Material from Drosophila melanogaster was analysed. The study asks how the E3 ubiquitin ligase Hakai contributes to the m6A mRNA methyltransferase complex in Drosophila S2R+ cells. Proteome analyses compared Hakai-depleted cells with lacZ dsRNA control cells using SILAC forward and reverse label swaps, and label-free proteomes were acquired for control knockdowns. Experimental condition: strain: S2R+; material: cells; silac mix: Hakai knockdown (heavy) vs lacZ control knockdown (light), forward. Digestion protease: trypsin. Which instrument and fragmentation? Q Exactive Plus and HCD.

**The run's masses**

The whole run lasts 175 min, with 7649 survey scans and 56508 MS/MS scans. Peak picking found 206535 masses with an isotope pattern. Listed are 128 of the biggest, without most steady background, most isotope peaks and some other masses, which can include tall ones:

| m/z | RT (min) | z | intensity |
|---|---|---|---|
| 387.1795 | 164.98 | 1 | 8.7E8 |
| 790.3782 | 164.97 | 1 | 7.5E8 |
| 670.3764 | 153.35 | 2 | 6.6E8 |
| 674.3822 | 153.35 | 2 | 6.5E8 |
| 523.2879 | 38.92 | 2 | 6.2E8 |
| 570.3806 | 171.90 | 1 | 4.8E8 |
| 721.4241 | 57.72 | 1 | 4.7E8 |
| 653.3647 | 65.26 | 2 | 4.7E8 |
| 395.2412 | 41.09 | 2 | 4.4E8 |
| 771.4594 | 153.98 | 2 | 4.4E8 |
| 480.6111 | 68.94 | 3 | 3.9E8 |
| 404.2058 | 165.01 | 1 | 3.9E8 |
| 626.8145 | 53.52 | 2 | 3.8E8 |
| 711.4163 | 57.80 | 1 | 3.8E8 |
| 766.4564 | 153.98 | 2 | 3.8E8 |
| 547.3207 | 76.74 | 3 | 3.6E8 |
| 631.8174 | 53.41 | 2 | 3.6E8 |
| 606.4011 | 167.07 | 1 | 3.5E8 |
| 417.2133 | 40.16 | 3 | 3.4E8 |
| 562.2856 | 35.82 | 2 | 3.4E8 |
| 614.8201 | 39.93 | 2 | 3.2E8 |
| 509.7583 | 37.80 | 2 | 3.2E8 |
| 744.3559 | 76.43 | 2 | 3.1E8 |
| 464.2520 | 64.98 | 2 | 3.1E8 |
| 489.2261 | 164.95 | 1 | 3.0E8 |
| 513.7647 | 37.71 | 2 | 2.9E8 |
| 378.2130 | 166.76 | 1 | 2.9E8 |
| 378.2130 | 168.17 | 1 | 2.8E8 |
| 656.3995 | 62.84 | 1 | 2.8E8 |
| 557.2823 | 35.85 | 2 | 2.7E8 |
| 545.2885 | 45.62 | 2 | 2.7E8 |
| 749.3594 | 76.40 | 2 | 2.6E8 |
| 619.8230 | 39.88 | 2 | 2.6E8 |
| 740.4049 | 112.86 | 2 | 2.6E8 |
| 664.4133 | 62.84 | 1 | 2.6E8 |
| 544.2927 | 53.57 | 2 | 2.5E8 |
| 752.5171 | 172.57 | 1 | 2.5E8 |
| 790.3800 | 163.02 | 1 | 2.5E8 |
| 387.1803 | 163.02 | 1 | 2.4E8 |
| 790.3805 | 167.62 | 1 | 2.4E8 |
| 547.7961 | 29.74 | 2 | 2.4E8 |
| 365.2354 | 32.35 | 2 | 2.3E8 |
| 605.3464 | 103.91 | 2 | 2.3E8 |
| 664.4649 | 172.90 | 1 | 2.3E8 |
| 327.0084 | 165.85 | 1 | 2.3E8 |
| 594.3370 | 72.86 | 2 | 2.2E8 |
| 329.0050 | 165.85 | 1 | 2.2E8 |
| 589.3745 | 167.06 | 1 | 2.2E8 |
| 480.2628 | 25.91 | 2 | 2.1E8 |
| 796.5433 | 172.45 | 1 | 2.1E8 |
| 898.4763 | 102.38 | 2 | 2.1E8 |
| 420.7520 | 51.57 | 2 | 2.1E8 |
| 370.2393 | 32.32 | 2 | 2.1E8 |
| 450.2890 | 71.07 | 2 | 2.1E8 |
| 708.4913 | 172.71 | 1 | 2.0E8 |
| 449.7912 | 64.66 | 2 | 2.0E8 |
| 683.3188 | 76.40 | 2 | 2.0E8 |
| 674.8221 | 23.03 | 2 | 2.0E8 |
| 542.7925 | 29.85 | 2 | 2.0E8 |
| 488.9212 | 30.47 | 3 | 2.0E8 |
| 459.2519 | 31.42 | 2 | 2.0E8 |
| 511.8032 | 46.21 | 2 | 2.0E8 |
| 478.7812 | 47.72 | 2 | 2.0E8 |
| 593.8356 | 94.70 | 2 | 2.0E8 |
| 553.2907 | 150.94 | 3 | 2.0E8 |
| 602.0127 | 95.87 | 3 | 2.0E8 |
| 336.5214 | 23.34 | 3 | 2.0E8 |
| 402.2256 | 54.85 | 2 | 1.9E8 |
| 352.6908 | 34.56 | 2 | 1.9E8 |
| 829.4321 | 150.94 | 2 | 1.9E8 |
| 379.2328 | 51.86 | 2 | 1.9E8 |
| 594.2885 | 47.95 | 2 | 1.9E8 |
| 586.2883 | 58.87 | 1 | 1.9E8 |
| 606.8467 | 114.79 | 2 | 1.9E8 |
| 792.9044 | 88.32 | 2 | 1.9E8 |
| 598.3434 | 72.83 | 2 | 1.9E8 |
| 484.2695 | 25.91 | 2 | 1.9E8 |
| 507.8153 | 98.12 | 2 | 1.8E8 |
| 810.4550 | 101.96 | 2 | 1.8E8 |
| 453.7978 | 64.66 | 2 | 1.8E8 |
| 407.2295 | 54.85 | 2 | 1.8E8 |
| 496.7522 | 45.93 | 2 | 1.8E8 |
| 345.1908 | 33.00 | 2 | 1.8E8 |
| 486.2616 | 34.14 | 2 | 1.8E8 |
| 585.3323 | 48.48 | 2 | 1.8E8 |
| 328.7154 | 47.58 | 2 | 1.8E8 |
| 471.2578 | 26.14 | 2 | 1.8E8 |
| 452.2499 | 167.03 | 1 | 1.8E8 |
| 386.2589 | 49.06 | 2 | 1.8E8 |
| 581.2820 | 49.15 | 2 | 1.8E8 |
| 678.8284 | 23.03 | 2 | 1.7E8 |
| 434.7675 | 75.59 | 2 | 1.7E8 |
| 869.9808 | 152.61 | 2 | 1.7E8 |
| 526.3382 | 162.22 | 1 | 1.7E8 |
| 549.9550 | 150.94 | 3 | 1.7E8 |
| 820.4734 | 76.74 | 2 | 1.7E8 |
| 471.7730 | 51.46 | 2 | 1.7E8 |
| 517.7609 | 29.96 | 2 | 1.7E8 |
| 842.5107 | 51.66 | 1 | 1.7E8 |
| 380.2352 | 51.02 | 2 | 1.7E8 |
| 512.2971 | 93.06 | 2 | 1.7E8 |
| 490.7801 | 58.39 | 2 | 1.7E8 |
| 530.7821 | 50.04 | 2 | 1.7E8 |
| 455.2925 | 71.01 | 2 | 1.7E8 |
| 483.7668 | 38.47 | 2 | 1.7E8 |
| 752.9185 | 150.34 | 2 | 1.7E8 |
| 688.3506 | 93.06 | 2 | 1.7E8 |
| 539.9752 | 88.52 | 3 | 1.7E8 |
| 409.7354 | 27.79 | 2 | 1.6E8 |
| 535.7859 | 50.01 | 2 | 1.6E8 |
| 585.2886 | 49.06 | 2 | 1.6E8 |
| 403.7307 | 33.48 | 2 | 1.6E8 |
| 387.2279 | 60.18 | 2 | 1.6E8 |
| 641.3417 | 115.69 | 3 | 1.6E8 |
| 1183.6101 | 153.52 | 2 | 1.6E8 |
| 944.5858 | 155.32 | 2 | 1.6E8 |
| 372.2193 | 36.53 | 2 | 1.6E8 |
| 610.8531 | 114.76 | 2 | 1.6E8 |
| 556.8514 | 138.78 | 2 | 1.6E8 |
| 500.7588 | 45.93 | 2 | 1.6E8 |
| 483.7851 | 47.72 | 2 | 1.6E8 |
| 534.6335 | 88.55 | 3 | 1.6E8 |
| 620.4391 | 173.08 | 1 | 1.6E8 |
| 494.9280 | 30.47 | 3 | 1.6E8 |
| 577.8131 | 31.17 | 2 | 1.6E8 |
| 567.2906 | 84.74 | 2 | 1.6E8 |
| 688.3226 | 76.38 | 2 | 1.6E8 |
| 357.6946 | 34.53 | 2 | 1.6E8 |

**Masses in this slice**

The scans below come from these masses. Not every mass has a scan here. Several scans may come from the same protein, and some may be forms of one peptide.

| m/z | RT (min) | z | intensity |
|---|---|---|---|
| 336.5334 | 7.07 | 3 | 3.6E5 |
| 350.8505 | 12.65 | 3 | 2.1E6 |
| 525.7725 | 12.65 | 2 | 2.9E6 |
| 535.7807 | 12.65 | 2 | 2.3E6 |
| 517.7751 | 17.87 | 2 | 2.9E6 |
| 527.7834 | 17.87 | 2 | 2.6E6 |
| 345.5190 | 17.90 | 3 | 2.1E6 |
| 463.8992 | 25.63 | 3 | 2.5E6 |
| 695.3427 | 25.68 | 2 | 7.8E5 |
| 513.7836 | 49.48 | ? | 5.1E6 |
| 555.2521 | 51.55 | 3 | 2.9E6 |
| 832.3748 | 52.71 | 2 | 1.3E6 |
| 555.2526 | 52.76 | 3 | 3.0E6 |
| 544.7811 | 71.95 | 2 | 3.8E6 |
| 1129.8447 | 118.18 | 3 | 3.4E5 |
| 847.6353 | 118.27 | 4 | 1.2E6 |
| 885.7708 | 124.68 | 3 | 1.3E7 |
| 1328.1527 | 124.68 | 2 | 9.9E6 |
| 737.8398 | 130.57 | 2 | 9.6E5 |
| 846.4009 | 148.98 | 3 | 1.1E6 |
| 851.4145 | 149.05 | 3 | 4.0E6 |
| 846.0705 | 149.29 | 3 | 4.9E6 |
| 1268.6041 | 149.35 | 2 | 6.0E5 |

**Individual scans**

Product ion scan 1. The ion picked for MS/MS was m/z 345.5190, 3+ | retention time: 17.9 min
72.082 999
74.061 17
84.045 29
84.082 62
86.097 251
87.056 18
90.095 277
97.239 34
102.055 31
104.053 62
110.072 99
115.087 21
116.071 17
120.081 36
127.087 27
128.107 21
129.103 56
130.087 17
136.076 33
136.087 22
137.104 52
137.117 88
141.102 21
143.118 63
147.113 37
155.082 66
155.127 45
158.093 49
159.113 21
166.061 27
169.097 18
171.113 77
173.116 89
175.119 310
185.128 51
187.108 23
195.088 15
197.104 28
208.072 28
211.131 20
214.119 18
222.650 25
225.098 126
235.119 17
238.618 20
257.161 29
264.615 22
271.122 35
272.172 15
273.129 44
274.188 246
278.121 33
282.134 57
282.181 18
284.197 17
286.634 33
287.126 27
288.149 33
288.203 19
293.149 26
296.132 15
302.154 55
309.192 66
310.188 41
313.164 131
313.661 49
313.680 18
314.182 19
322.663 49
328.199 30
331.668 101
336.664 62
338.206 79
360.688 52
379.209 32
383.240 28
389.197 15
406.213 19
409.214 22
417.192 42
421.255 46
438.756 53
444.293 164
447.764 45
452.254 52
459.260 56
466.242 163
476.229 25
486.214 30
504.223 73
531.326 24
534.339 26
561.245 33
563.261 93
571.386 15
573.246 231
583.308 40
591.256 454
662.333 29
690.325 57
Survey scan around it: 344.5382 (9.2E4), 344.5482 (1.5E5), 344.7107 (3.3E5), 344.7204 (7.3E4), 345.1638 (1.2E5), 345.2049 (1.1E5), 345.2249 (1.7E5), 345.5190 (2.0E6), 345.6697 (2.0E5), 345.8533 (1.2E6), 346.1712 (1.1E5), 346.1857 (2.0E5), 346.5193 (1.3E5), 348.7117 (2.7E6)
Rank 1: MRESSVAVR, confident
From: Eukaryotic translation initiation factor 3 subunit D-1 (eIF3d1, Q9VCK0)
Fragment assignments:
mz,ion
175.119,y1
274.188,y2
173.116,y3++
444.293,y4
222.650,y4++
531.326,y5
452.254,y8++
288.149,b2
417.192,b3
504.223,b4
591.256,b5
296.132,b5++
690.325,b6
158.093,y1-NH3
257.161,y2-NH3
328.199,y3-NH3
271.122,b2-NH3
486.214,b4-H2O
573.246,b5-H2O
287.126,b5-H2O++
336.664,b6-H2O++
389.197,a3
476.229,a4
563.261,a5
662.333,a6
143.118,int. VA-CO
159.113,int. SV-CO
169.097,int. SV-H2O
171.113,int. VA
187.108,int. SV
72.082,Imm-V
84.045,Imm-E-H2O
102.055,Imm-E
104.053,Imm-M

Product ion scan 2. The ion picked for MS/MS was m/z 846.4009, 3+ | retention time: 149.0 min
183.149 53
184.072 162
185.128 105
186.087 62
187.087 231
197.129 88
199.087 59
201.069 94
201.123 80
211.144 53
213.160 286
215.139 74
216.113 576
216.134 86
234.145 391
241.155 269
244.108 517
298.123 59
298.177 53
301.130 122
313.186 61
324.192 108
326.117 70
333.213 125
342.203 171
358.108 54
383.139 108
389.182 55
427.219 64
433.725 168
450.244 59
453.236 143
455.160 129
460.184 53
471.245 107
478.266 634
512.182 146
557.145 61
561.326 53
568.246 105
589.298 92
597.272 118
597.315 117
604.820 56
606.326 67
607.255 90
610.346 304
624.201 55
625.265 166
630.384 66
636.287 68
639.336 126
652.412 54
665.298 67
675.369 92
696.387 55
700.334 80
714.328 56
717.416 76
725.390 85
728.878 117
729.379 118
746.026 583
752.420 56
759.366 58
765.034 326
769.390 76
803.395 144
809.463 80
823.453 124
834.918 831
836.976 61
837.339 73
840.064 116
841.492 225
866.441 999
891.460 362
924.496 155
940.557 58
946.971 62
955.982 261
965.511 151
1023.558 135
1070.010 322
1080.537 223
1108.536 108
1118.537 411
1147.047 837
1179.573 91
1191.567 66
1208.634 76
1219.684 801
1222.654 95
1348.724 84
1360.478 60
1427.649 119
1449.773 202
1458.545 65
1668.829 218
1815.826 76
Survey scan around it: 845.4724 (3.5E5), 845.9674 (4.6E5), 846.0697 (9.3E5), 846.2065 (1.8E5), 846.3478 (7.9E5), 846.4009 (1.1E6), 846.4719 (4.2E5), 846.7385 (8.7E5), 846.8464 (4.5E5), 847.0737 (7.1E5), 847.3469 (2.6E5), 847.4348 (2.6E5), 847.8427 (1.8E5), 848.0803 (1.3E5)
Rank 1: GWGPC(+125.05)ELPDTFKDVPYQPFSK via the M+1 peak, confident
From: Eukaryotic translation initiation factor 3 subunit D-1 (eIF3d1, Q9VCK0)
Fragment assignments:
mz,ion
234.145,y2
478.266,y4
606.326,y5
769.390,y6
866.441,y7
433.725,y7++
965.511,y8
1080.537,y9
1208.634,y10
604.820,y10++
728.878,y12++
1668.829,y14
834.918,y14++
891.460,y15++
955.982,y16++
1070.010,y17++
1118.537,y18++
746.026,y18+++
1147.047,y19++
765.034,y19+++
244.108,b2
301.130,b3
216.134,y2-H2O
589.298,y5-NH3
946.971,y16-H2O++
216.113,a2
840.064,p-H2O+++
183.149,int. LP-CO
197.129,int. VP
211.144,int. LP
298.123,int. PC(+125.05)-CO
326.117,int. PC(+125.05)
358.108,int. C(+125.05)E
383.139,int. GPC(+125.05)
389.182,int. PYQ
427.219,int. LPDT
455.160,int. PC(+125.05)E
512.182,int. GPC(+125.05)E
568.246,int. PC(+125.05)EL
665.298,int. PC(+125.05)ELP
729.379,y12++ iso1

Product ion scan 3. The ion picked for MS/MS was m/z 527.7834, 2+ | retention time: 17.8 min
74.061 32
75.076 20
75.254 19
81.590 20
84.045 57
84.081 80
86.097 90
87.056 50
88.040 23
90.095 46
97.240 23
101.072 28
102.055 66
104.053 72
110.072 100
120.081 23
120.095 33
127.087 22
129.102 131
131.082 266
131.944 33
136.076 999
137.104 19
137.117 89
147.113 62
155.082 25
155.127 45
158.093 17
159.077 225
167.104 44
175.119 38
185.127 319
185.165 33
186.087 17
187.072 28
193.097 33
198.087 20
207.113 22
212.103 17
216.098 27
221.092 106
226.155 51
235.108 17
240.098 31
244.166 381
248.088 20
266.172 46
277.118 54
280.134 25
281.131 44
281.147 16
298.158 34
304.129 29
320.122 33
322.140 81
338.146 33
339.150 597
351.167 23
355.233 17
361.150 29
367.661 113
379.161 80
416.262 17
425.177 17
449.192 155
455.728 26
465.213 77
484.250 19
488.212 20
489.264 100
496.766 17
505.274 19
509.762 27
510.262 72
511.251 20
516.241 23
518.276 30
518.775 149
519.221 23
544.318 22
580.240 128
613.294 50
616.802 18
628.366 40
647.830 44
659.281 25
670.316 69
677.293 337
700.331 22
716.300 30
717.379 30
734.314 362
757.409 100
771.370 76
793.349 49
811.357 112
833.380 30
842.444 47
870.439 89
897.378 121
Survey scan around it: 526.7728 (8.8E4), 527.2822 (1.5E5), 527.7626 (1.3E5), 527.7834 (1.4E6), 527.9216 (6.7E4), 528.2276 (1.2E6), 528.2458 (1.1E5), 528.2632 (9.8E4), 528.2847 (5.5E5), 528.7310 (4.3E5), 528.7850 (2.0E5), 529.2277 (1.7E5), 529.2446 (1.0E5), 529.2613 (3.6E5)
Rank 1: MR(+10.01)ESSVAVR(+10.01), possible
From: Eukaryotic translation initiation factor 3 subunit D-1 (eIF3d1, Q9VCK0), if the peptide is right
Fragment assignments:
mz,ion
185.127,y1
355.233,y3
628.366,y6
757.409,y7
298.158,b2
700.331,b6
771.370,b7
870.439,b8
281.131,b2-NH3
842.444,a8
518.775,p-H2O++
84.045,Imm-E-H2O
102.055,Imm-E
104.053,Imm-M

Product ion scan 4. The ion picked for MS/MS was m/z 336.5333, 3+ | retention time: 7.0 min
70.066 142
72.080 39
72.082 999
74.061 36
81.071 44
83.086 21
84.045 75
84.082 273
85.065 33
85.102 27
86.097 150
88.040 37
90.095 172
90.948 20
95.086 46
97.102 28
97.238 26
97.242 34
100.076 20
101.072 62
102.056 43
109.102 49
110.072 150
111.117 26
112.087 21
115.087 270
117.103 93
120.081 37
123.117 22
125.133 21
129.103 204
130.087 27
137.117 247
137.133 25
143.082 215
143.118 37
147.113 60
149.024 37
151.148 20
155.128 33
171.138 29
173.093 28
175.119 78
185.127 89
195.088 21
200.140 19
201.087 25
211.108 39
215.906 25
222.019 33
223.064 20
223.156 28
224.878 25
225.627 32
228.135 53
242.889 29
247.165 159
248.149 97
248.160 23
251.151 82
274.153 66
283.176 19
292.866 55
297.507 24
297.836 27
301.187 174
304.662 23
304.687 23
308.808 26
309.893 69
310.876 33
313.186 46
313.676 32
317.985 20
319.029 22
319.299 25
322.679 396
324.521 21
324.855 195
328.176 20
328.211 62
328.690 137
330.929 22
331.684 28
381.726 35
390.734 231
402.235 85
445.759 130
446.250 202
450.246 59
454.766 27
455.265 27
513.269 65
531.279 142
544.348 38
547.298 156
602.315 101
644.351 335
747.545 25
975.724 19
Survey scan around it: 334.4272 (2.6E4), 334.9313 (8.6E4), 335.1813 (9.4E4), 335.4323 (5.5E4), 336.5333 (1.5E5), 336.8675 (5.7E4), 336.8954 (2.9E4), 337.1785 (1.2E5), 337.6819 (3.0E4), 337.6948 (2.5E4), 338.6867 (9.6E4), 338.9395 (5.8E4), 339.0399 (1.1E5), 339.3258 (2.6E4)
Rank 1: VQK(+8.01)PPHQR(+10.01), confident
From: Eukaryotic translation initiation factor 3 subunit D-1 (eIF3d1, Q9VCK0)
Fragment assignments:
mz,ion
185.127,y1
313.186,y2
450.246,y3
225.627,y3++
547.298,y4
274.153,y4++
644.351,y5
322.679,y5++
390.734,y6++
454.766,y7++
228.135,b2
446.250,y7-NH3++
211.108,b2-NH3
200.140,a2
70.066,Imm-P
72.082,Imm-V
84.045,Imm-Q-NH3
101.072,Imm-Q
110.072,Imm-H
455.265,y7++ iso1

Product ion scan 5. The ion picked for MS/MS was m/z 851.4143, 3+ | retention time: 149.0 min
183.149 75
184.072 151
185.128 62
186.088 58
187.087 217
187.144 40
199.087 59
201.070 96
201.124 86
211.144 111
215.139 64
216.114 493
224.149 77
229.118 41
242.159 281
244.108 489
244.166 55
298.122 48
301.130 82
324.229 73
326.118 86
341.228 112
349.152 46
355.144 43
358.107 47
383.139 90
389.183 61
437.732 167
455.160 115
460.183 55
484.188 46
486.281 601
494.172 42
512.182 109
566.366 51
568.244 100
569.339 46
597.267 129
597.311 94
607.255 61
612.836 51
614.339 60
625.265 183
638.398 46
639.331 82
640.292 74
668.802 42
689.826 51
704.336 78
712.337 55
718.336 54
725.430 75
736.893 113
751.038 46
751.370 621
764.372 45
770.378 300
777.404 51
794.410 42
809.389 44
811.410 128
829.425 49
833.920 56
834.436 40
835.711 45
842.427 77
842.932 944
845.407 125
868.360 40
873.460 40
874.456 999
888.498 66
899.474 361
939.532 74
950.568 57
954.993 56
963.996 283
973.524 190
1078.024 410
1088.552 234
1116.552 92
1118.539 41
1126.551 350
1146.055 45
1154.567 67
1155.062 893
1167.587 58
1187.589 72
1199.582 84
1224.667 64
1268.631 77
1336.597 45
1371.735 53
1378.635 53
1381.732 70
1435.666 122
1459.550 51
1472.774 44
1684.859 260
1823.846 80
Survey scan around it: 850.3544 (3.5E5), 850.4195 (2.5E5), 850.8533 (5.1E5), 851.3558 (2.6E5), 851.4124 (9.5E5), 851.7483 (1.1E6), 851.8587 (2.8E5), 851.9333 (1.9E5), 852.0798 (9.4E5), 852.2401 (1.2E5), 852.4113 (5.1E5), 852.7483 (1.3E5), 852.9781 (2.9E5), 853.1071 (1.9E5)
Rank 1: GWGPC(+125.05)ELPDTFK(+8.01)DVPYQPFSK(+8.01), confident
From: Eukaryotic translation initiation factor 3 subunit D-1 (eIF3d1, Q9VCK0)
Fragment assignments:
mz,ion
242.159,y2
486.281,y4
614.339,y5
777.404,y6
874.456,y7
437.732,y7++
973.524,y8
1088.552,y9
1224.667,y10
612.836,y10++
1371.735,y11
1472.774,y12
736.893,y12++
794.410,y13++
1684.859,y14
842.932,y14++
899.474,y15++
963.996,y16++
1078.024,y17++
1126.551,y18++
751.370,y18+++
1155.062,y19++
770.378,y19+++
244.108,b2
301.130,b3
868.360,b7
224.149,y2-H2O
597.311,y5-NH3
833.920,y14-H2O++
954.993,y16-H2O++
1146.055,y19-H2O++
216.114,a2
845.407,p-H2O+++
183.149,int. LP-CO
211.144,int. LP
298.122,int. PC(+125.05)-CO
326.118,int. PC(+125.05)
358.107,int. C(+125.05)E
383.139,int. GPC(+125.05)
389.183,int. PYQ
455.160,int. PC(+125.05)E
512.182,int. GPC(+125.05)E
568.244,int. PC(+125.05)EL
712.337,int. PDTFK(+8.01)D

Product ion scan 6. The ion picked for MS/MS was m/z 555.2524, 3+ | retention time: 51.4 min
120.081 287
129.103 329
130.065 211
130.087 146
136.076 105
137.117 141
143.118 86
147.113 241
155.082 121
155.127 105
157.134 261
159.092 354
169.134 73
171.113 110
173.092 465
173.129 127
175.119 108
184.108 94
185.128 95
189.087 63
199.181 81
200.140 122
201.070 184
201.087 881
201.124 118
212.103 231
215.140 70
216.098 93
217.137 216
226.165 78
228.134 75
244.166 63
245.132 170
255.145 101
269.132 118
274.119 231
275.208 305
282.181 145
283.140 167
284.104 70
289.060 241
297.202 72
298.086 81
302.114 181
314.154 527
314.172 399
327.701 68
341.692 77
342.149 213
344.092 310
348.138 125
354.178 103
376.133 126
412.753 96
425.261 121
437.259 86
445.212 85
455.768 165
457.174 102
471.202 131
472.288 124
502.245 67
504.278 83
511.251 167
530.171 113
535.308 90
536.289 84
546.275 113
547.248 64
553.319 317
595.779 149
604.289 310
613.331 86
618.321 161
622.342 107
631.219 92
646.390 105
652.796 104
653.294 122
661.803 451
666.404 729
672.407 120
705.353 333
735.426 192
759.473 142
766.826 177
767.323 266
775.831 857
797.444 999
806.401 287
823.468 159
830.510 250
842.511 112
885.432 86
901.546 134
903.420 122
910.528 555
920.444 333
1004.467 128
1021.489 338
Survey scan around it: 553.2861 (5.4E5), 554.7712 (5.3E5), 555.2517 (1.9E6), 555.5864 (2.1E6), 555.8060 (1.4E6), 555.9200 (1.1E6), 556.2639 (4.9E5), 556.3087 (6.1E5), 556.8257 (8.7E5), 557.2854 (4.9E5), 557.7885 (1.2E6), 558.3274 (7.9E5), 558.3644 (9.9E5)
Rank 1: IC(+125.05)DWTNTSNNDKK, confident
From: Eukaryotic translation initiation factor 3 subunit D-1 (eIF3d1, Q9VCK0)
Fragment assignments:
mz,ion
147.113,y1
275.208,y2
504.278,y4
618.321,y5
705.353,y6
806.401,y7
920.444,y8
1021.489,y9
511.251,y9++
604.289,y10++
661.803,y11++
775.831,y12++
342.149,b2
457.174,b3
129.103,y1-H2O
130.087,y1-NH3
903.420,y8-NH3
1004.467,y9-NH3
502.245,y9-H2O++
595.779,y10-NH3++
652.796,y11-H2O++
653.294,y11-NH3++
766.826,y12-H2O++
767.323,y12-NH3++
314.154,a2
530.171,int. C(+125.05)DW
631.219,int. C(+125.05)DWT
159.092,Imm-W

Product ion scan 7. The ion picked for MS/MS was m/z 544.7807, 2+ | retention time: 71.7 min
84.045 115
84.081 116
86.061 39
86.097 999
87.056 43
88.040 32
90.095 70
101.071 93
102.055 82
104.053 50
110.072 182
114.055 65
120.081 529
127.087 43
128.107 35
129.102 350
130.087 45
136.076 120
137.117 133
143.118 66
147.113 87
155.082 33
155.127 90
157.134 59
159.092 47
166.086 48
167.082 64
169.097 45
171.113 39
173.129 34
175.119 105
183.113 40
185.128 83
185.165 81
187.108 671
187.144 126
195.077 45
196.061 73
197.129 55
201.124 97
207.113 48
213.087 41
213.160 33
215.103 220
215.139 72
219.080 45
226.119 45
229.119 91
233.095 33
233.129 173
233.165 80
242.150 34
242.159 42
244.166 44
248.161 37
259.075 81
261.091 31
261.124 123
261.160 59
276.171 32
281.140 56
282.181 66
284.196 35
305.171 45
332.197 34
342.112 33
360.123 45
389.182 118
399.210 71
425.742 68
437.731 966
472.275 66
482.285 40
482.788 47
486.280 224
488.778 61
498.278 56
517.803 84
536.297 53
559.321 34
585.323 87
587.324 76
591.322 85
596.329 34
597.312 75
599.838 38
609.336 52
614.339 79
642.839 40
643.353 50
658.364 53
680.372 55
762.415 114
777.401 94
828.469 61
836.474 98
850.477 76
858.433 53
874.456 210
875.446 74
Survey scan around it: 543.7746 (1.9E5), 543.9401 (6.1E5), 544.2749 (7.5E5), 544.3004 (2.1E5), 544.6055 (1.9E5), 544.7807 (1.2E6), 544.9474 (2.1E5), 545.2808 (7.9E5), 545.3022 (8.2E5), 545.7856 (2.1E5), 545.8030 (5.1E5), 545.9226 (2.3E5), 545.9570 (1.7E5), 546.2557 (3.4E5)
Against scan 5, the neutral mass is about 1463.67 Da lighter. Shared peaks include scan 5's y2, y4, y5, y6, y7 and y7++.
Rank 1: DVPYQPFSK(+8.01), confident
From: Eukaryotic translation initiation factor 3 subunit D-1 (eIF3d1, Q9VCK0)
Fragment assignments:
mz,ion
155.127,y1
242.159,y2
486.280,y4
614.339,y5
777.401,y6
874.456,y7
437.731,y7++
215.103,b2
137.117,y1-H2O
596.329,y5-H2O
597.312,y5-NH3
88.040,a1
187.108,a2
389.182,int. PYQ
84.045,Imm-Q-NH3
101.071,Imm-Q
120.081,Imm-F
136.076,Imm-Y

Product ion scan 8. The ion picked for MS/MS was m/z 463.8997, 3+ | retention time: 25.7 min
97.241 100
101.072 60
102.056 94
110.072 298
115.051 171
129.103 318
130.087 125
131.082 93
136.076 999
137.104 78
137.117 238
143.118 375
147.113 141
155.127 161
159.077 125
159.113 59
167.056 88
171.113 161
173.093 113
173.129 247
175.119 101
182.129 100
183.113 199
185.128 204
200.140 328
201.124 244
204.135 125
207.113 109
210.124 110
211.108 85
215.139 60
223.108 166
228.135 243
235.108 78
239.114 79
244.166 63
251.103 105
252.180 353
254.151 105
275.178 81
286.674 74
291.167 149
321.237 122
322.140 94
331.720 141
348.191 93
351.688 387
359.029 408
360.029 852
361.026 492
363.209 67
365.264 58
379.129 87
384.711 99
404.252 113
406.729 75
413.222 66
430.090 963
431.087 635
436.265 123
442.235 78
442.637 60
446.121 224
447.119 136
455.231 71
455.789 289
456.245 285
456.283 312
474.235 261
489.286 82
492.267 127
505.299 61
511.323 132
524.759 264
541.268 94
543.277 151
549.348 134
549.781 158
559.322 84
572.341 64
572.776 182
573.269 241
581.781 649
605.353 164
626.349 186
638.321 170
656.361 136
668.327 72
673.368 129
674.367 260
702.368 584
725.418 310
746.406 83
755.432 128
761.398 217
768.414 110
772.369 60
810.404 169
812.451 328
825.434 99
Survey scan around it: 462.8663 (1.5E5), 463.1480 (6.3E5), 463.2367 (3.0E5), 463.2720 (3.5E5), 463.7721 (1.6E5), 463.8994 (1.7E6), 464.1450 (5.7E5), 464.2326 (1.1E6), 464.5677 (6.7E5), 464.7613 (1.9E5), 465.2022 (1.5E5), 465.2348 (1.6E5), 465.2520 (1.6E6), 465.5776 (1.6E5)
Rank 1: GGLNTHGM(+15.99)TTLSGK, confident
From: Eukaryotic translation initiation factor 3 subunit D-1 (eIF3d1, Q9VCK0)
Fragment assignments:
mz,ion
147.113,y1
204.135,y2
291.167,y3
404.252,y4
505.299,y5
810.404,y8
474.235,y9++
524.759,y10++
581.781,y11++
638.321,y12++
115.051,b2
228.135,b3
129.103,y1-H2O
130.087,y1-NH3
746.406,y8-CH4SO
442.235,y9-CH4SO++
549.781,y11-CH4SO++
572.776,y11-H2O++
573.269,y11-NH3++
210.124,b3-H2O
200.140,a3
110.072,Imm-H

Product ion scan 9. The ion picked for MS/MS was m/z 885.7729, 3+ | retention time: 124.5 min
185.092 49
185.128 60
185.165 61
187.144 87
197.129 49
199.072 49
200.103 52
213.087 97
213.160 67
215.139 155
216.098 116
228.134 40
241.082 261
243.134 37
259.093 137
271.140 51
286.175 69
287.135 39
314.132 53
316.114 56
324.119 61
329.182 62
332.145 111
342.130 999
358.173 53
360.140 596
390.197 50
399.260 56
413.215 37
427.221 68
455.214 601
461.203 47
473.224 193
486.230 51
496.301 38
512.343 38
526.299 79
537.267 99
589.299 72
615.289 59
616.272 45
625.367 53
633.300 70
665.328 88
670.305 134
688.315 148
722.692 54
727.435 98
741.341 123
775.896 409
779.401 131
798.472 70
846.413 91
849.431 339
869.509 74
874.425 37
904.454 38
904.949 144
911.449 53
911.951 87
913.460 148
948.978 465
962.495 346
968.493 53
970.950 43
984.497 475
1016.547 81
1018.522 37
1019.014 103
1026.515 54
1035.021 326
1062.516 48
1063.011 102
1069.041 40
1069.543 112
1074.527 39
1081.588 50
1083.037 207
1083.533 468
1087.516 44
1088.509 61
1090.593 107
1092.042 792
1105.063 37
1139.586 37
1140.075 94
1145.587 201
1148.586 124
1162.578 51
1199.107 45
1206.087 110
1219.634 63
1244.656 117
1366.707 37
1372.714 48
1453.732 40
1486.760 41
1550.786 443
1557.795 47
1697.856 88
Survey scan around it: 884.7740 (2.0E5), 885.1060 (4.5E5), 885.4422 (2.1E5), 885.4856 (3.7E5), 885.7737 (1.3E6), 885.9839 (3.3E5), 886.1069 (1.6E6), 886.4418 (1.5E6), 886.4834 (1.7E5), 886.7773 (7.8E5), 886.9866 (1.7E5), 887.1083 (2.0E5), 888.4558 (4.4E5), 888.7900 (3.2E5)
Rank 1: (+42.01)-SETINTAAQFPSFEKPTVQFNEK, confident
From: Eukaryotic translation initiation factor 3 subunit D-1 (eIF3d1, Q9VCK0)
Fragment assignments:
mz,ion
390.197,y3
537.267,y4
665.328,y5
962.495,y8
1090.593,y9
1219.634,y10
1366.707,y11
1453.732,y12
1550.786,y13
775.896,y13++
1697.856,y14
849.431,y14++
913.460,y15++
948.978,y16++
984.497,y17++
1035.021,y18++
1092.042,y19++
1148.586,y20++
1199.107,y21++
259.093,b2
360.140,b3
473.224,b4
688.315,b6
904.454,y15-H2O++
904.949,y15-NH3++
1026.515,y18-NH3++
1083.037,y19-H2O++
1083.533,y19-NH3++
1139.586,y20-H2O++
1140.075,y20-NH3++
241.082,b2-H2O
342.130,b3-H2O
455.214,b4-H2O
670.305,b6-H2O
741.341,b7-H2O
1087.516,b10-H2O
332.145,a3
185.092,int. PS
187.144,int. TI-CO
197.129,int. TI-H2O
200.103,int. AQ
215.139,int. TI
216.098,int. NT
228.134,int. IN
271.140,int. AAQ
287.135,int. NTA
329.182,int. TIN
358.173,int. NTAA
461.203,int. PSFE
589.299,int. PSFEK

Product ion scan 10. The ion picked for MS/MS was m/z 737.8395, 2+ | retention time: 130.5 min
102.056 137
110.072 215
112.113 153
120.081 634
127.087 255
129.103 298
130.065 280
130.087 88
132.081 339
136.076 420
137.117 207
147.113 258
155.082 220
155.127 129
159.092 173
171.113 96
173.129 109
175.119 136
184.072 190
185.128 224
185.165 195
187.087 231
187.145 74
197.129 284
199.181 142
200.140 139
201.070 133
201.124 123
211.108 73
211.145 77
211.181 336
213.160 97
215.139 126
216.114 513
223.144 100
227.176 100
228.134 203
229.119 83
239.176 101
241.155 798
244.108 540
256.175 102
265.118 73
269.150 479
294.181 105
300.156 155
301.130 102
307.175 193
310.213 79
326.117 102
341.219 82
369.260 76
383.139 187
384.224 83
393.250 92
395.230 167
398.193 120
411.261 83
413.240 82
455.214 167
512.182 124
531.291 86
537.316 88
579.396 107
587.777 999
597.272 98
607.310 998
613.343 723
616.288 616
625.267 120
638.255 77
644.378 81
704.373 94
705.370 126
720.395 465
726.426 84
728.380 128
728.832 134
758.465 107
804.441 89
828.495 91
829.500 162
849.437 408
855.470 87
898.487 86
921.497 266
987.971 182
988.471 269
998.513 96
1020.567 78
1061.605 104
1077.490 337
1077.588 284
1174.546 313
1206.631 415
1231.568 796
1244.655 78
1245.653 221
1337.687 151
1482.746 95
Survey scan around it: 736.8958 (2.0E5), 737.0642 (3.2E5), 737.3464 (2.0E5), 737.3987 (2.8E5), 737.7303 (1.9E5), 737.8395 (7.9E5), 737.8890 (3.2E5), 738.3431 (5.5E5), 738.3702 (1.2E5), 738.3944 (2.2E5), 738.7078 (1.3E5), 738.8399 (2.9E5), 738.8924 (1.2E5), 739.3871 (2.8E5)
Compared with scan 5, this peptide measures about 1077.56 Da lighter. The peaks in common include scan 5's b2 and b3. Shifted by that mass, divided by the ion's charge: scan 5's y10 to 147.113 (y1 here), y11 to 294.181 (y2 here), y14 to 607.310 (y5 here), y18++ to 587.777 (y9++ here), y19++ to 616.288 (y10++ here).
Rank 1: GWGPC(+125.05)ELPDTFK, confident
From: Eukaryotic translation initiation factor 3 subunit D-1 (eIF3d1, Q9VCK0)
Fragment assignments:
mz,ion
147.113,y1
294.181,y2
395.230,y3
607.310,y5
720.395,y6
849.437,y7
1077.490,y8
1174.546,y9
587.777,y9++
1231.568,y10
616.288,y10++
244.108,b2
301.130,b3
129.103,y1-H2O
130.087,y1-NH3
216.114,a2
728.832,p-H2O++
383.139,int. GPC(+125.05)
455.214,int. ELPD
512.182,int. GPC(+125.05)E
102.056,Imm-E
120.081,Imm-F
159.092,Imm-W
Probable co-eluting peptide: ADIILLDHGLYEELPQNVR (3+), giving y1 175.119, b3 300.156, b4 413.240, y5 613.343, y6 726.426, y7 855.470, b10 1061.605, b13 1482.746

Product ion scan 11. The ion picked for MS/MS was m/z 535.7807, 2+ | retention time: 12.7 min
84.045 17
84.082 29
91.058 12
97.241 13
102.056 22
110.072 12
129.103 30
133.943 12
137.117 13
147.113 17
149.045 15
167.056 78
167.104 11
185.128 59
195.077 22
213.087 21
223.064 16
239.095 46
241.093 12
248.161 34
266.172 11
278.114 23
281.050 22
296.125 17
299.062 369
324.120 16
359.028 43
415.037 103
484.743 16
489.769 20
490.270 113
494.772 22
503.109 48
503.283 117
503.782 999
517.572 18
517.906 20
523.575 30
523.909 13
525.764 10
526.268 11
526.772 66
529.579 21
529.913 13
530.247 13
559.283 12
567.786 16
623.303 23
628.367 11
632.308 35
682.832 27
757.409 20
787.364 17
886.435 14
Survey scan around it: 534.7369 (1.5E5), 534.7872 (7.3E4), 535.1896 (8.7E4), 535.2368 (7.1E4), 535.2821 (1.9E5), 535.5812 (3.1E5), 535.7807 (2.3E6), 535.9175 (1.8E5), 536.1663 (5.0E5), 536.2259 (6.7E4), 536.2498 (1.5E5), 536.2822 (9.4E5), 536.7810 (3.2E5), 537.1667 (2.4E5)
Rank 1: M(+15.99)R(+10.01)ESSVAVR(+10.01), possible
From: Eukaryotic translation initiation factor 3 subunit D-1 (eIF3d1, Q9VCK0), if the peptide is right
Fragment assignments:
mz,ion
185.128,y1
628.367,y6
757.409,y7
787.364,b7
886.435,b8
503.782,p-CH4SO++
526.772,p-H2O++
84.045,Imm-E-H2O
102.056,Imm-E

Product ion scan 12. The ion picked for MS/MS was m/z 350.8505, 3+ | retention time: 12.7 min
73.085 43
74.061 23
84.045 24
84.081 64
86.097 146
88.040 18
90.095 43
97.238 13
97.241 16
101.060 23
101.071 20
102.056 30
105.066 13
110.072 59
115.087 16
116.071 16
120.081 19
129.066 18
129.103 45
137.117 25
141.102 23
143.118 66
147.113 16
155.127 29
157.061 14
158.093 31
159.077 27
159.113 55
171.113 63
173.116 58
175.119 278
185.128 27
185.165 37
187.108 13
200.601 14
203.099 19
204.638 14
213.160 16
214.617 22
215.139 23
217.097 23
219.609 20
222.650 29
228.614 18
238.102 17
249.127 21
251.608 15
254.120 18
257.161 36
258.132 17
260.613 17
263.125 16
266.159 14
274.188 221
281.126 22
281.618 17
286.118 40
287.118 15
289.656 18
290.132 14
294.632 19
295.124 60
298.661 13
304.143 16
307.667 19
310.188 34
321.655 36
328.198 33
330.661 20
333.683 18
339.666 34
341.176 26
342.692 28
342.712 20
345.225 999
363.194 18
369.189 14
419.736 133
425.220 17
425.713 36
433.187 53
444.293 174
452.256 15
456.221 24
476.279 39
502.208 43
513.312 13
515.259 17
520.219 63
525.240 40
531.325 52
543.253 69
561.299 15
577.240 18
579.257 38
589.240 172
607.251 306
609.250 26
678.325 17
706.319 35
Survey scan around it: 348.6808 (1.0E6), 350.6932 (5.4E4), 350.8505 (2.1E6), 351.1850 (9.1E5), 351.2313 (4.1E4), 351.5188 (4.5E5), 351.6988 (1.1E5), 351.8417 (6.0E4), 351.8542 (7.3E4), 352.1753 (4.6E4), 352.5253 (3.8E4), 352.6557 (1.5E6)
Compared with scan 1, the neutral mass is about 15.99 Da heavier. Recurring here: that scan's y1, y2, y3++, y4, y4++, y5 and y8++. Shifted by that mass: that scan's b2 to 304.143, b3 to 433.187, b4 to 520.219, b5 to 607.251, b6 to 706.319.
Rank 1: M(+15.99)RESSVAVR, confident
From: Eukaryotic translation initiation factor 3 subunit D-1 (eIF3d1, Q9VCK0)
Fragment assignments:
mz,ion
175.119,y1
274.188,y2
345.225,y3
173.116,y3++
444.293,y4
222.650,y4++
531.325,y5
452.256,y8++
304.143,b2
433.187,b3
217.097,b3++
520.219,b4
260.613,b4++
607.251,b5
706.319,b6
158.093,y1-NH3
257.161,y2-NH3
328.198,y3-NH3
513.312,y5-H2O
287.118,b2-NH3
369.189,b3-CH4SO
456.221,b4-CH4SO
502.208,b4-H2O
251.608,b4-H2O++
543.253,b5-CH4SO
589.240,b5-H2O
295.124,b5-H2O++
579.257,a5
678.325,a6
143.118,int. VA-CO
159.113,int. SV-CO
171.113,int. VA
187.108,int. SV
84.045,Imm-E-H2O
102.056,Imm-E

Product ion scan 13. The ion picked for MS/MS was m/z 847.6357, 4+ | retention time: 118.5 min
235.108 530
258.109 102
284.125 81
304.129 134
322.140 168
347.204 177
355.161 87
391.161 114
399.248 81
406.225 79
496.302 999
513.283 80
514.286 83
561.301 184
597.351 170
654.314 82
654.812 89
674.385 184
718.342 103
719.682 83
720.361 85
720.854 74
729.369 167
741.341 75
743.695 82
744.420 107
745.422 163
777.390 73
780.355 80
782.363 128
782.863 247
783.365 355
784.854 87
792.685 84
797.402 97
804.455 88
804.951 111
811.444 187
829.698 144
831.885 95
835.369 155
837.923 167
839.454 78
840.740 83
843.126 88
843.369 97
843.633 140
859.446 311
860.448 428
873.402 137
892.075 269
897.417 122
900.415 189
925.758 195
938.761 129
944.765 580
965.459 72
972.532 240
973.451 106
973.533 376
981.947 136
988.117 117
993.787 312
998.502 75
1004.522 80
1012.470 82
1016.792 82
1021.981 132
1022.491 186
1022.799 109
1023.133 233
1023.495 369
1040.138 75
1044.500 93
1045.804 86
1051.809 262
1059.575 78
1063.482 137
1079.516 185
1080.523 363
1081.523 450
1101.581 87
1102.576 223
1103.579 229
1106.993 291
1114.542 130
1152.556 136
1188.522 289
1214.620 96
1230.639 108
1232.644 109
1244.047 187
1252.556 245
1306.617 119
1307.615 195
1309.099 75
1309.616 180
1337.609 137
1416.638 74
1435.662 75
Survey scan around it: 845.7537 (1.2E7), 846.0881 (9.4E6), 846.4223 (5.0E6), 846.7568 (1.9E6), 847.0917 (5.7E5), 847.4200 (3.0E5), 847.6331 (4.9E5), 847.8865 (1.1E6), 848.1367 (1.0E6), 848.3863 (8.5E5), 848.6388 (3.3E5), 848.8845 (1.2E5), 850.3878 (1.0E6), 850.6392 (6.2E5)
Rank 1: YASSFGTGIQYSYYHEEDETTFHLVDTAR, confident
From: Eukaryotic translation initiation factor 3 subunit D-1 (eIF3d1, Q9VCK0)
Fragment assignments:
mz,ion
347.204,y3
561.301,y5
674.385,y6
811.444,y7
406.225,y7++
831.885,y14++
900.415,y15++
981.947,y16++
1063.482,y17++
1106.993,y18++
1188.522,y19++
792.685,y19+++
1252.556,y20++
835.369,y20+++
1309.099,y21++
1337.609,y22++
892.075,y22+++
925.758,y23+++
1416.638,y24++
944.765,y24+++
993.787,y25+++
1022.799,y26+++
1051.809,y27+++
235.108,b2
322.140,b3
1012.470,b10
1244.047,y20-NH3++
304.129,b3-H2O
391.161,b4-H2O
843.126,p-H2O++++
843.369,p-NH3++++
1023.133,y26+++ iso1

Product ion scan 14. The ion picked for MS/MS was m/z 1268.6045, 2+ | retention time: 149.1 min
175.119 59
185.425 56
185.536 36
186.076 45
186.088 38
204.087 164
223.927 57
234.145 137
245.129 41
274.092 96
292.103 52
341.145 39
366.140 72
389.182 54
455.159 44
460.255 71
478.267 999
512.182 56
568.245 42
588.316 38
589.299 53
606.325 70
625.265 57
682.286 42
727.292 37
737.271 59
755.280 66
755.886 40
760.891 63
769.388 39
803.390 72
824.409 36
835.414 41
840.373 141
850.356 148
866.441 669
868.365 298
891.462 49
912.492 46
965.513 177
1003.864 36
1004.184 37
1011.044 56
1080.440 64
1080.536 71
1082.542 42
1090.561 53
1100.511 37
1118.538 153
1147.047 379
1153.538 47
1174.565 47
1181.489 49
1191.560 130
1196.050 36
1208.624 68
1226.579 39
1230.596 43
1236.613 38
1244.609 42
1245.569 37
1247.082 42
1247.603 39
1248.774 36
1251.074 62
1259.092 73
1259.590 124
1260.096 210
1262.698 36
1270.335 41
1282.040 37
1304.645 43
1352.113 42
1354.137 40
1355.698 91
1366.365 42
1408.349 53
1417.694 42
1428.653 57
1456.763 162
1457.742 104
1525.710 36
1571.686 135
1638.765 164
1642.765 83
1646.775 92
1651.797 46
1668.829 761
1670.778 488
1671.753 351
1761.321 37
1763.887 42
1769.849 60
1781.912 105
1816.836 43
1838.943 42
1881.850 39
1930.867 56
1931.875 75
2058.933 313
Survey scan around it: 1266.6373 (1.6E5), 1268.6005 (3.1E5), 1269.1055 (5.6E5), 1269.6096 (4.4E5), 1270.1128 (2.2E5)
Relative to scan 5, this peptide measures about 16.03 Da lighter. The peaks in common include that scan's b7. Moved by the same mass, divided by the ion's charge: scan 5's y10 to 1208.624, y11 to 1355.698, y14 to 1668.829, y15++ to 891.462, y18++ to 1118.538.
Rank 1: GWGPC(+125.05)ELPDTFKDVPYQPFSK, confident
From: Eukaryotic translation initiation factor 3 subunit D-1 (eIF3d1, Q9VCK0)
Fragment assignments:
mz,ion
234.145,y2
478.267,y4
606.325,y5
769.388,y6
866.441,y7
965.513,y8
1080.536,y9
1208.624,y10
1355.698,y11
1668.829,y14
1781.912,y15
891.462,y15++
1118.538,y18++
1147.047,y19++
755.280,b6
868.365,b7
1080.440,b9
1181.489,b10
1571.686,b13
1930.867,b16
2058.933,b17
460.255,y4-H2O
588.316,y5-H2O
589.299,y5-NH3
1651.797,y14-NH3
1763.887,y15-H2O
737.271,b6-H2O
850.356,b7-H2O
727.292,a6
840.373,a7
1259.590,p-H2O++
245.129,int. PF
389.182,int. PYQ
455.159,int. PC(+125.05)E
512.182,int. GPC(+125.05)E
568.245,int. PC(+125.05)EL
1260.096,p-H2O++ iso1
1931.875,b16 iso1

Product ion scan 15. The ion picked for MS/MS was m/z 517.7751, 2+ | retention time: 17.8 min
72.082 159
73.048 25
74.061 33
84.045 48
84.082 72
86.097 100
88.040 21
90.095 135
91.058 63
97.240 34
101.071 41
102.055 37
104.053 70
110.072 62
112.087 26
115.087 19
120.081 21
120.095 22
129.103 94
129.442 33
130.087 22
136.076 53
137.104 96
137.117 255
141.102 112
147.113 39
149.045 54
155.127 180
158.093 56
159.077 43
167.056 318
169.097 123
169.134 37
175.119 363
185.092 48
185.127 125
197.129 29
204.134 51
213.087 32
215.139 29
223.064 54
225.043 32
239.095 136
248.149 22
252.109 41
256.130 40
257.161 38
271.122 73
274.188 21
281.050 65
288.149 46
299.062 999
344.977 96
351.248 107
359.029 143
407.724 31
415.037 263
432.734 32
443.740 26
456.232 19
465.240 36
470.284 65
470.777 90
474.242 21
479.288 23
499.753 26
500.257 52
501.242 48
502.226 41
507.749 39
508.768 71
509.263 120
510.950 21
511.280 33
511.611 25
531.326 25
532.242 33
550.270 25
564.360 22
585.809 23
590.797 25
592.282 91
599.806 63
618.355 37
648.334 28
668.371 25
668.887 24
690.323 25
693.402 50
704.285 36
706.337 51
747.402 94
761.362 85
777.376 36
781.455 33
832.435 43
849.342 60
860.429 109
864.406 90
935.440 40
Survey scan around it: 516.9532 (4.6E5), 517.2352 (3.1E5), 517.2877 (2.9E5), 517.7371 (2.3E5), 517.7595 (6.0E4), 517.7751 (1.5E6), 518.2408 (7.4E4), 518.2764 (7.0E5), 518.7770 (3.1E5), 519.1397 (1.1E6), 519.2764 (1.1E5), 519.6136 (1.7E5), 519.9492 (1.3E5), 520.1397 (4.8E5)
Same neutral mass as scan 1, at another charge and at about the same time. Shared peaks include that scan's b2, b6, y1, y2 and y5.
Rank 1: MRESSVAVR, confident
From: Eukaryotic translation initiation factor 3 subunit D-1 (eIF3d1, Q9VCK0)
Fragment assignments:
mz,ion
175.119,y1
274.188,y2
531.326,y5
618.355,y6
747.402,y7
288.149,b2
690.323,b6
761.362,b7
860.429,b8
158.093,y1-NH3
257.161,y2-NH3
443.740,y8-NH3++
271.122,b2-NH3
832.435,a8
508.768,p-H2O++
509.263,p-NH3++
72.082,Imm-V
84.045,Imm-E-H2O
102.055,Imm-E
104.053,Imm-M
112.087,Imm-R-NH3

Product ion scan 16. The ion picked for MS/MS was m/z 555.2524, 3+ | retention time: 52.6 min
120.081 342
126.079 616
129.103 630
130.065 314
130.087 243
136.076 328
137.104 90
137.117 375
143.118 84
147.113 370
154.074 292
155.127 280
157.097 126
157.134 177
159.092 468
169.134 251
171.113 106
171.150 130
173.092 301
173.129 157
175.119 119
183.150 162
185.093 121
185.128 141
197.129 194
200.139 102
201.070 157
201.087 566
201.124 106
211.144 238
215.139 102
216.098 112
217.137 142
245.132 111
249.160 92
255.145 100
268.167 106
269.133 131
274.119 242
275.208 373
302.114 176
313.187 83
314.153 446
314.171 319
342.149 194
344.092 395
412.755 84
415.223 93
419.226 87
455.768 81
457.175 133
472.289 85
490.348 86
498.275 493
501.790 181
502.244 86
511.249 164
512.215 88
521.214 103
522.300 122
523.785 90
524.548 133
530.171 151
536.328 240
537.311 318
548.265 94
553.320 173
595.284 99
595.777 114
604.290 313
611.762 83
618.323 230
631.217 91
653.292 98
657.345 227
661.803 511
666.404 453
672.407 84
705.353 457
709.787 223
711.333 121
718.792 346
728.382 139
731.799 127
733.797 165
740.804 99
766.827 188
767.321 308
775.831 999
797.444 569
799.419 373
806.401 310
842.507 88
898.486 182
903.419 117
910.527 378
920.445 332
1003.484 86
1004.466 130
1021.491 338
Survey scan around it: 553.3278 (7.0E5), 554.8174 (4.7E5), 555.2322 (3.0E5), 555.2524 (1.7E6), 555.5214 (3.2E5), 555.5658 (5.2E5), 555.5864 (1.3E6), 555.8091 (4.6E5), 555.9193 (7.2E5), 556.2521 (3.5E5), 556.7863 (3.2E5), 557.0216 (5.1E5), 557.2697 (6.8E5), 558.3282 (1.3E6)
The same precursor as scan 6. Recurring here: that scan's y6, y7, y8, y9, y9++, y10++, y11++ and y12++.
Rank 1: IC(+125.05)DWTNTSNNDKK, confident
From: Eukaryotic translation initiation factor 3 subunit D-1 (eIF3d1, Q9VCK0)
Fragment assignments:
mz,ion
147.113,y1
275.208,y2
618.323,y5
705.353,y6
806.401,y7
920.445,y8
1021.491,y9
511.249,y9++
604.290,y10++
661.803,y11++
775.831,y12++
342.149,b2
457.175,b3
129.103,y1-H2O
130.087,y1-NH3
903.419,y8-NH3
1003.484,y9-H2O
1004.466,y9-NH3
502.244,y9-H2O++
595.284,y10-H2O++
595.777,y10-NH3++
653.292,y11-NH3++
766.827,y12-H2O++
767.321,y12-NH3++
314.153,a2
530.171,int. C(+125.05)DW
631.217,int. C(+125.05)DWT
159.092,Imm-W

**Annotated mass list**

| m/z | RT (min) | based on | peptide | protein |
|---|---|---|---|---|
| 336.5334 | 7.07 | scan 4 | VQK(+8.01)PPHQR(+10.01) | eIF3d1 |
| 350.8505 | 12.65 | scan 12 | M(+15.99)RESSVAVR | eIF3d1 |
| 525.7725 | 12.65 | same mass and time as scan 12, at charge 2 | M(+15.99)RESSVAVR | eIF3d1 |
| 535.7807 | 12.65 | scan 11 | M(+15.99)R(+10.01)ESSVAVR(+10.01) (uncertain) | eIF3d1, if the peptide is right |
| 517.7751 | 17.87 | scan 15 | MRESSVAVR | eIF3d1 |
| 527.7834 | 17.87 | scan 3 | MR(+10.01)ESSVAVR(+10.01) (only a guess) | eIF3d1, if the peptide is right |
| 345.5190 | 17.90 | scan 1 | MRESSVAVR | eIF3d1 |
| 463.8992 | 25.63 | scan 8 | GGLNTHGM(+15.99)TTLSGK | eIF3d1 |
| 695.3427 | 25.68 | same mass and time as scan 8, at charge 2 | GGLNTHGM(+15.99)TTLSGK | eIF3d1 |
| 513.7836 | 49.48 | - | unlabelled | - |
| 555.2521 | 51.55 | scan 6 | IC(+125.05)DWTNTSNNDKK | eIF3d1 |
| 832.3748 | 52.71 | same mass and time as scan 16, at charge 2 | IC(+125.05)DWTNTSNNDKK | eIF3d1 |
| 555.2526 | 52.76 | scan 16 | IC(+125.05)DWTNTSNNDKK | eIF3d1 |
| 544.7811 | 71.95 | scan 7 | DVPYQPFSK(+8.01) | eIF3d1 |
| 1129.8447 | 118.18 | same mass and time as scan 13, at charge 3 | YASSFGTGIQYSYYHEEDETTFHLVDTAR | eIF3d1 |
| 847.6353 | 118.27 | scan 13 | YASSFGTGIQYSYYHEEDETTFHLVDTAR | eIF3d1 |
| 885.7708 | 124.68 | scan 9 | (+42.01)-SETINTAAQFPSFEKPTVQFNEK | eIF3d1 |
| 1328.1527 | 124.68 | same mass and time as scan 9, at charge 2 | (+42.01)-SETINTAAQFPSFEKPTVQFNEK | eIF3d1 |
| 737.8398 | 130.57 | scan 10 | GWGPC(+125.05)ELPDTFK | eIF3d1 |
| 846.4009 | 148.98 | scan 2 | GWGPC(+125.05)ELPDTFKDVPYQPFSK via the M+1 peak | eIF3d1 |
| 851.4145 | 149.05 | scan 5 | GWGPC(+125.05)ELPDTFK(+8.01)DVPYQPFSK(+8.01) | eIF3d1 |
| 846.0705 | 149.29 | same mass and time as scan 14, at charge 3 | GWGPC(+125.05)ELPDTFKDVPYQPFSK | eIF3d1 |
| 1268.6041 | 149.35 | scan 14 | GWGPC(+125.05)ELPDTFKDVPYQPFSK | eIF3d1 |

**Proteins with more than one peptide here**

- Scans 1, 2, 4, 5, 6, 7, 8, 9, 10, 12, 13, 14, 15 and 16: 9 peptides of Eukaryotic translation initiation factor 3 subunit D-1 (eIF3d1, Q9VCK0). These scans cover residues 2-45, 52-64, 69-105, 124-137 and 163-171 of its 560 residues. Scans 3 and 11 may belong here too.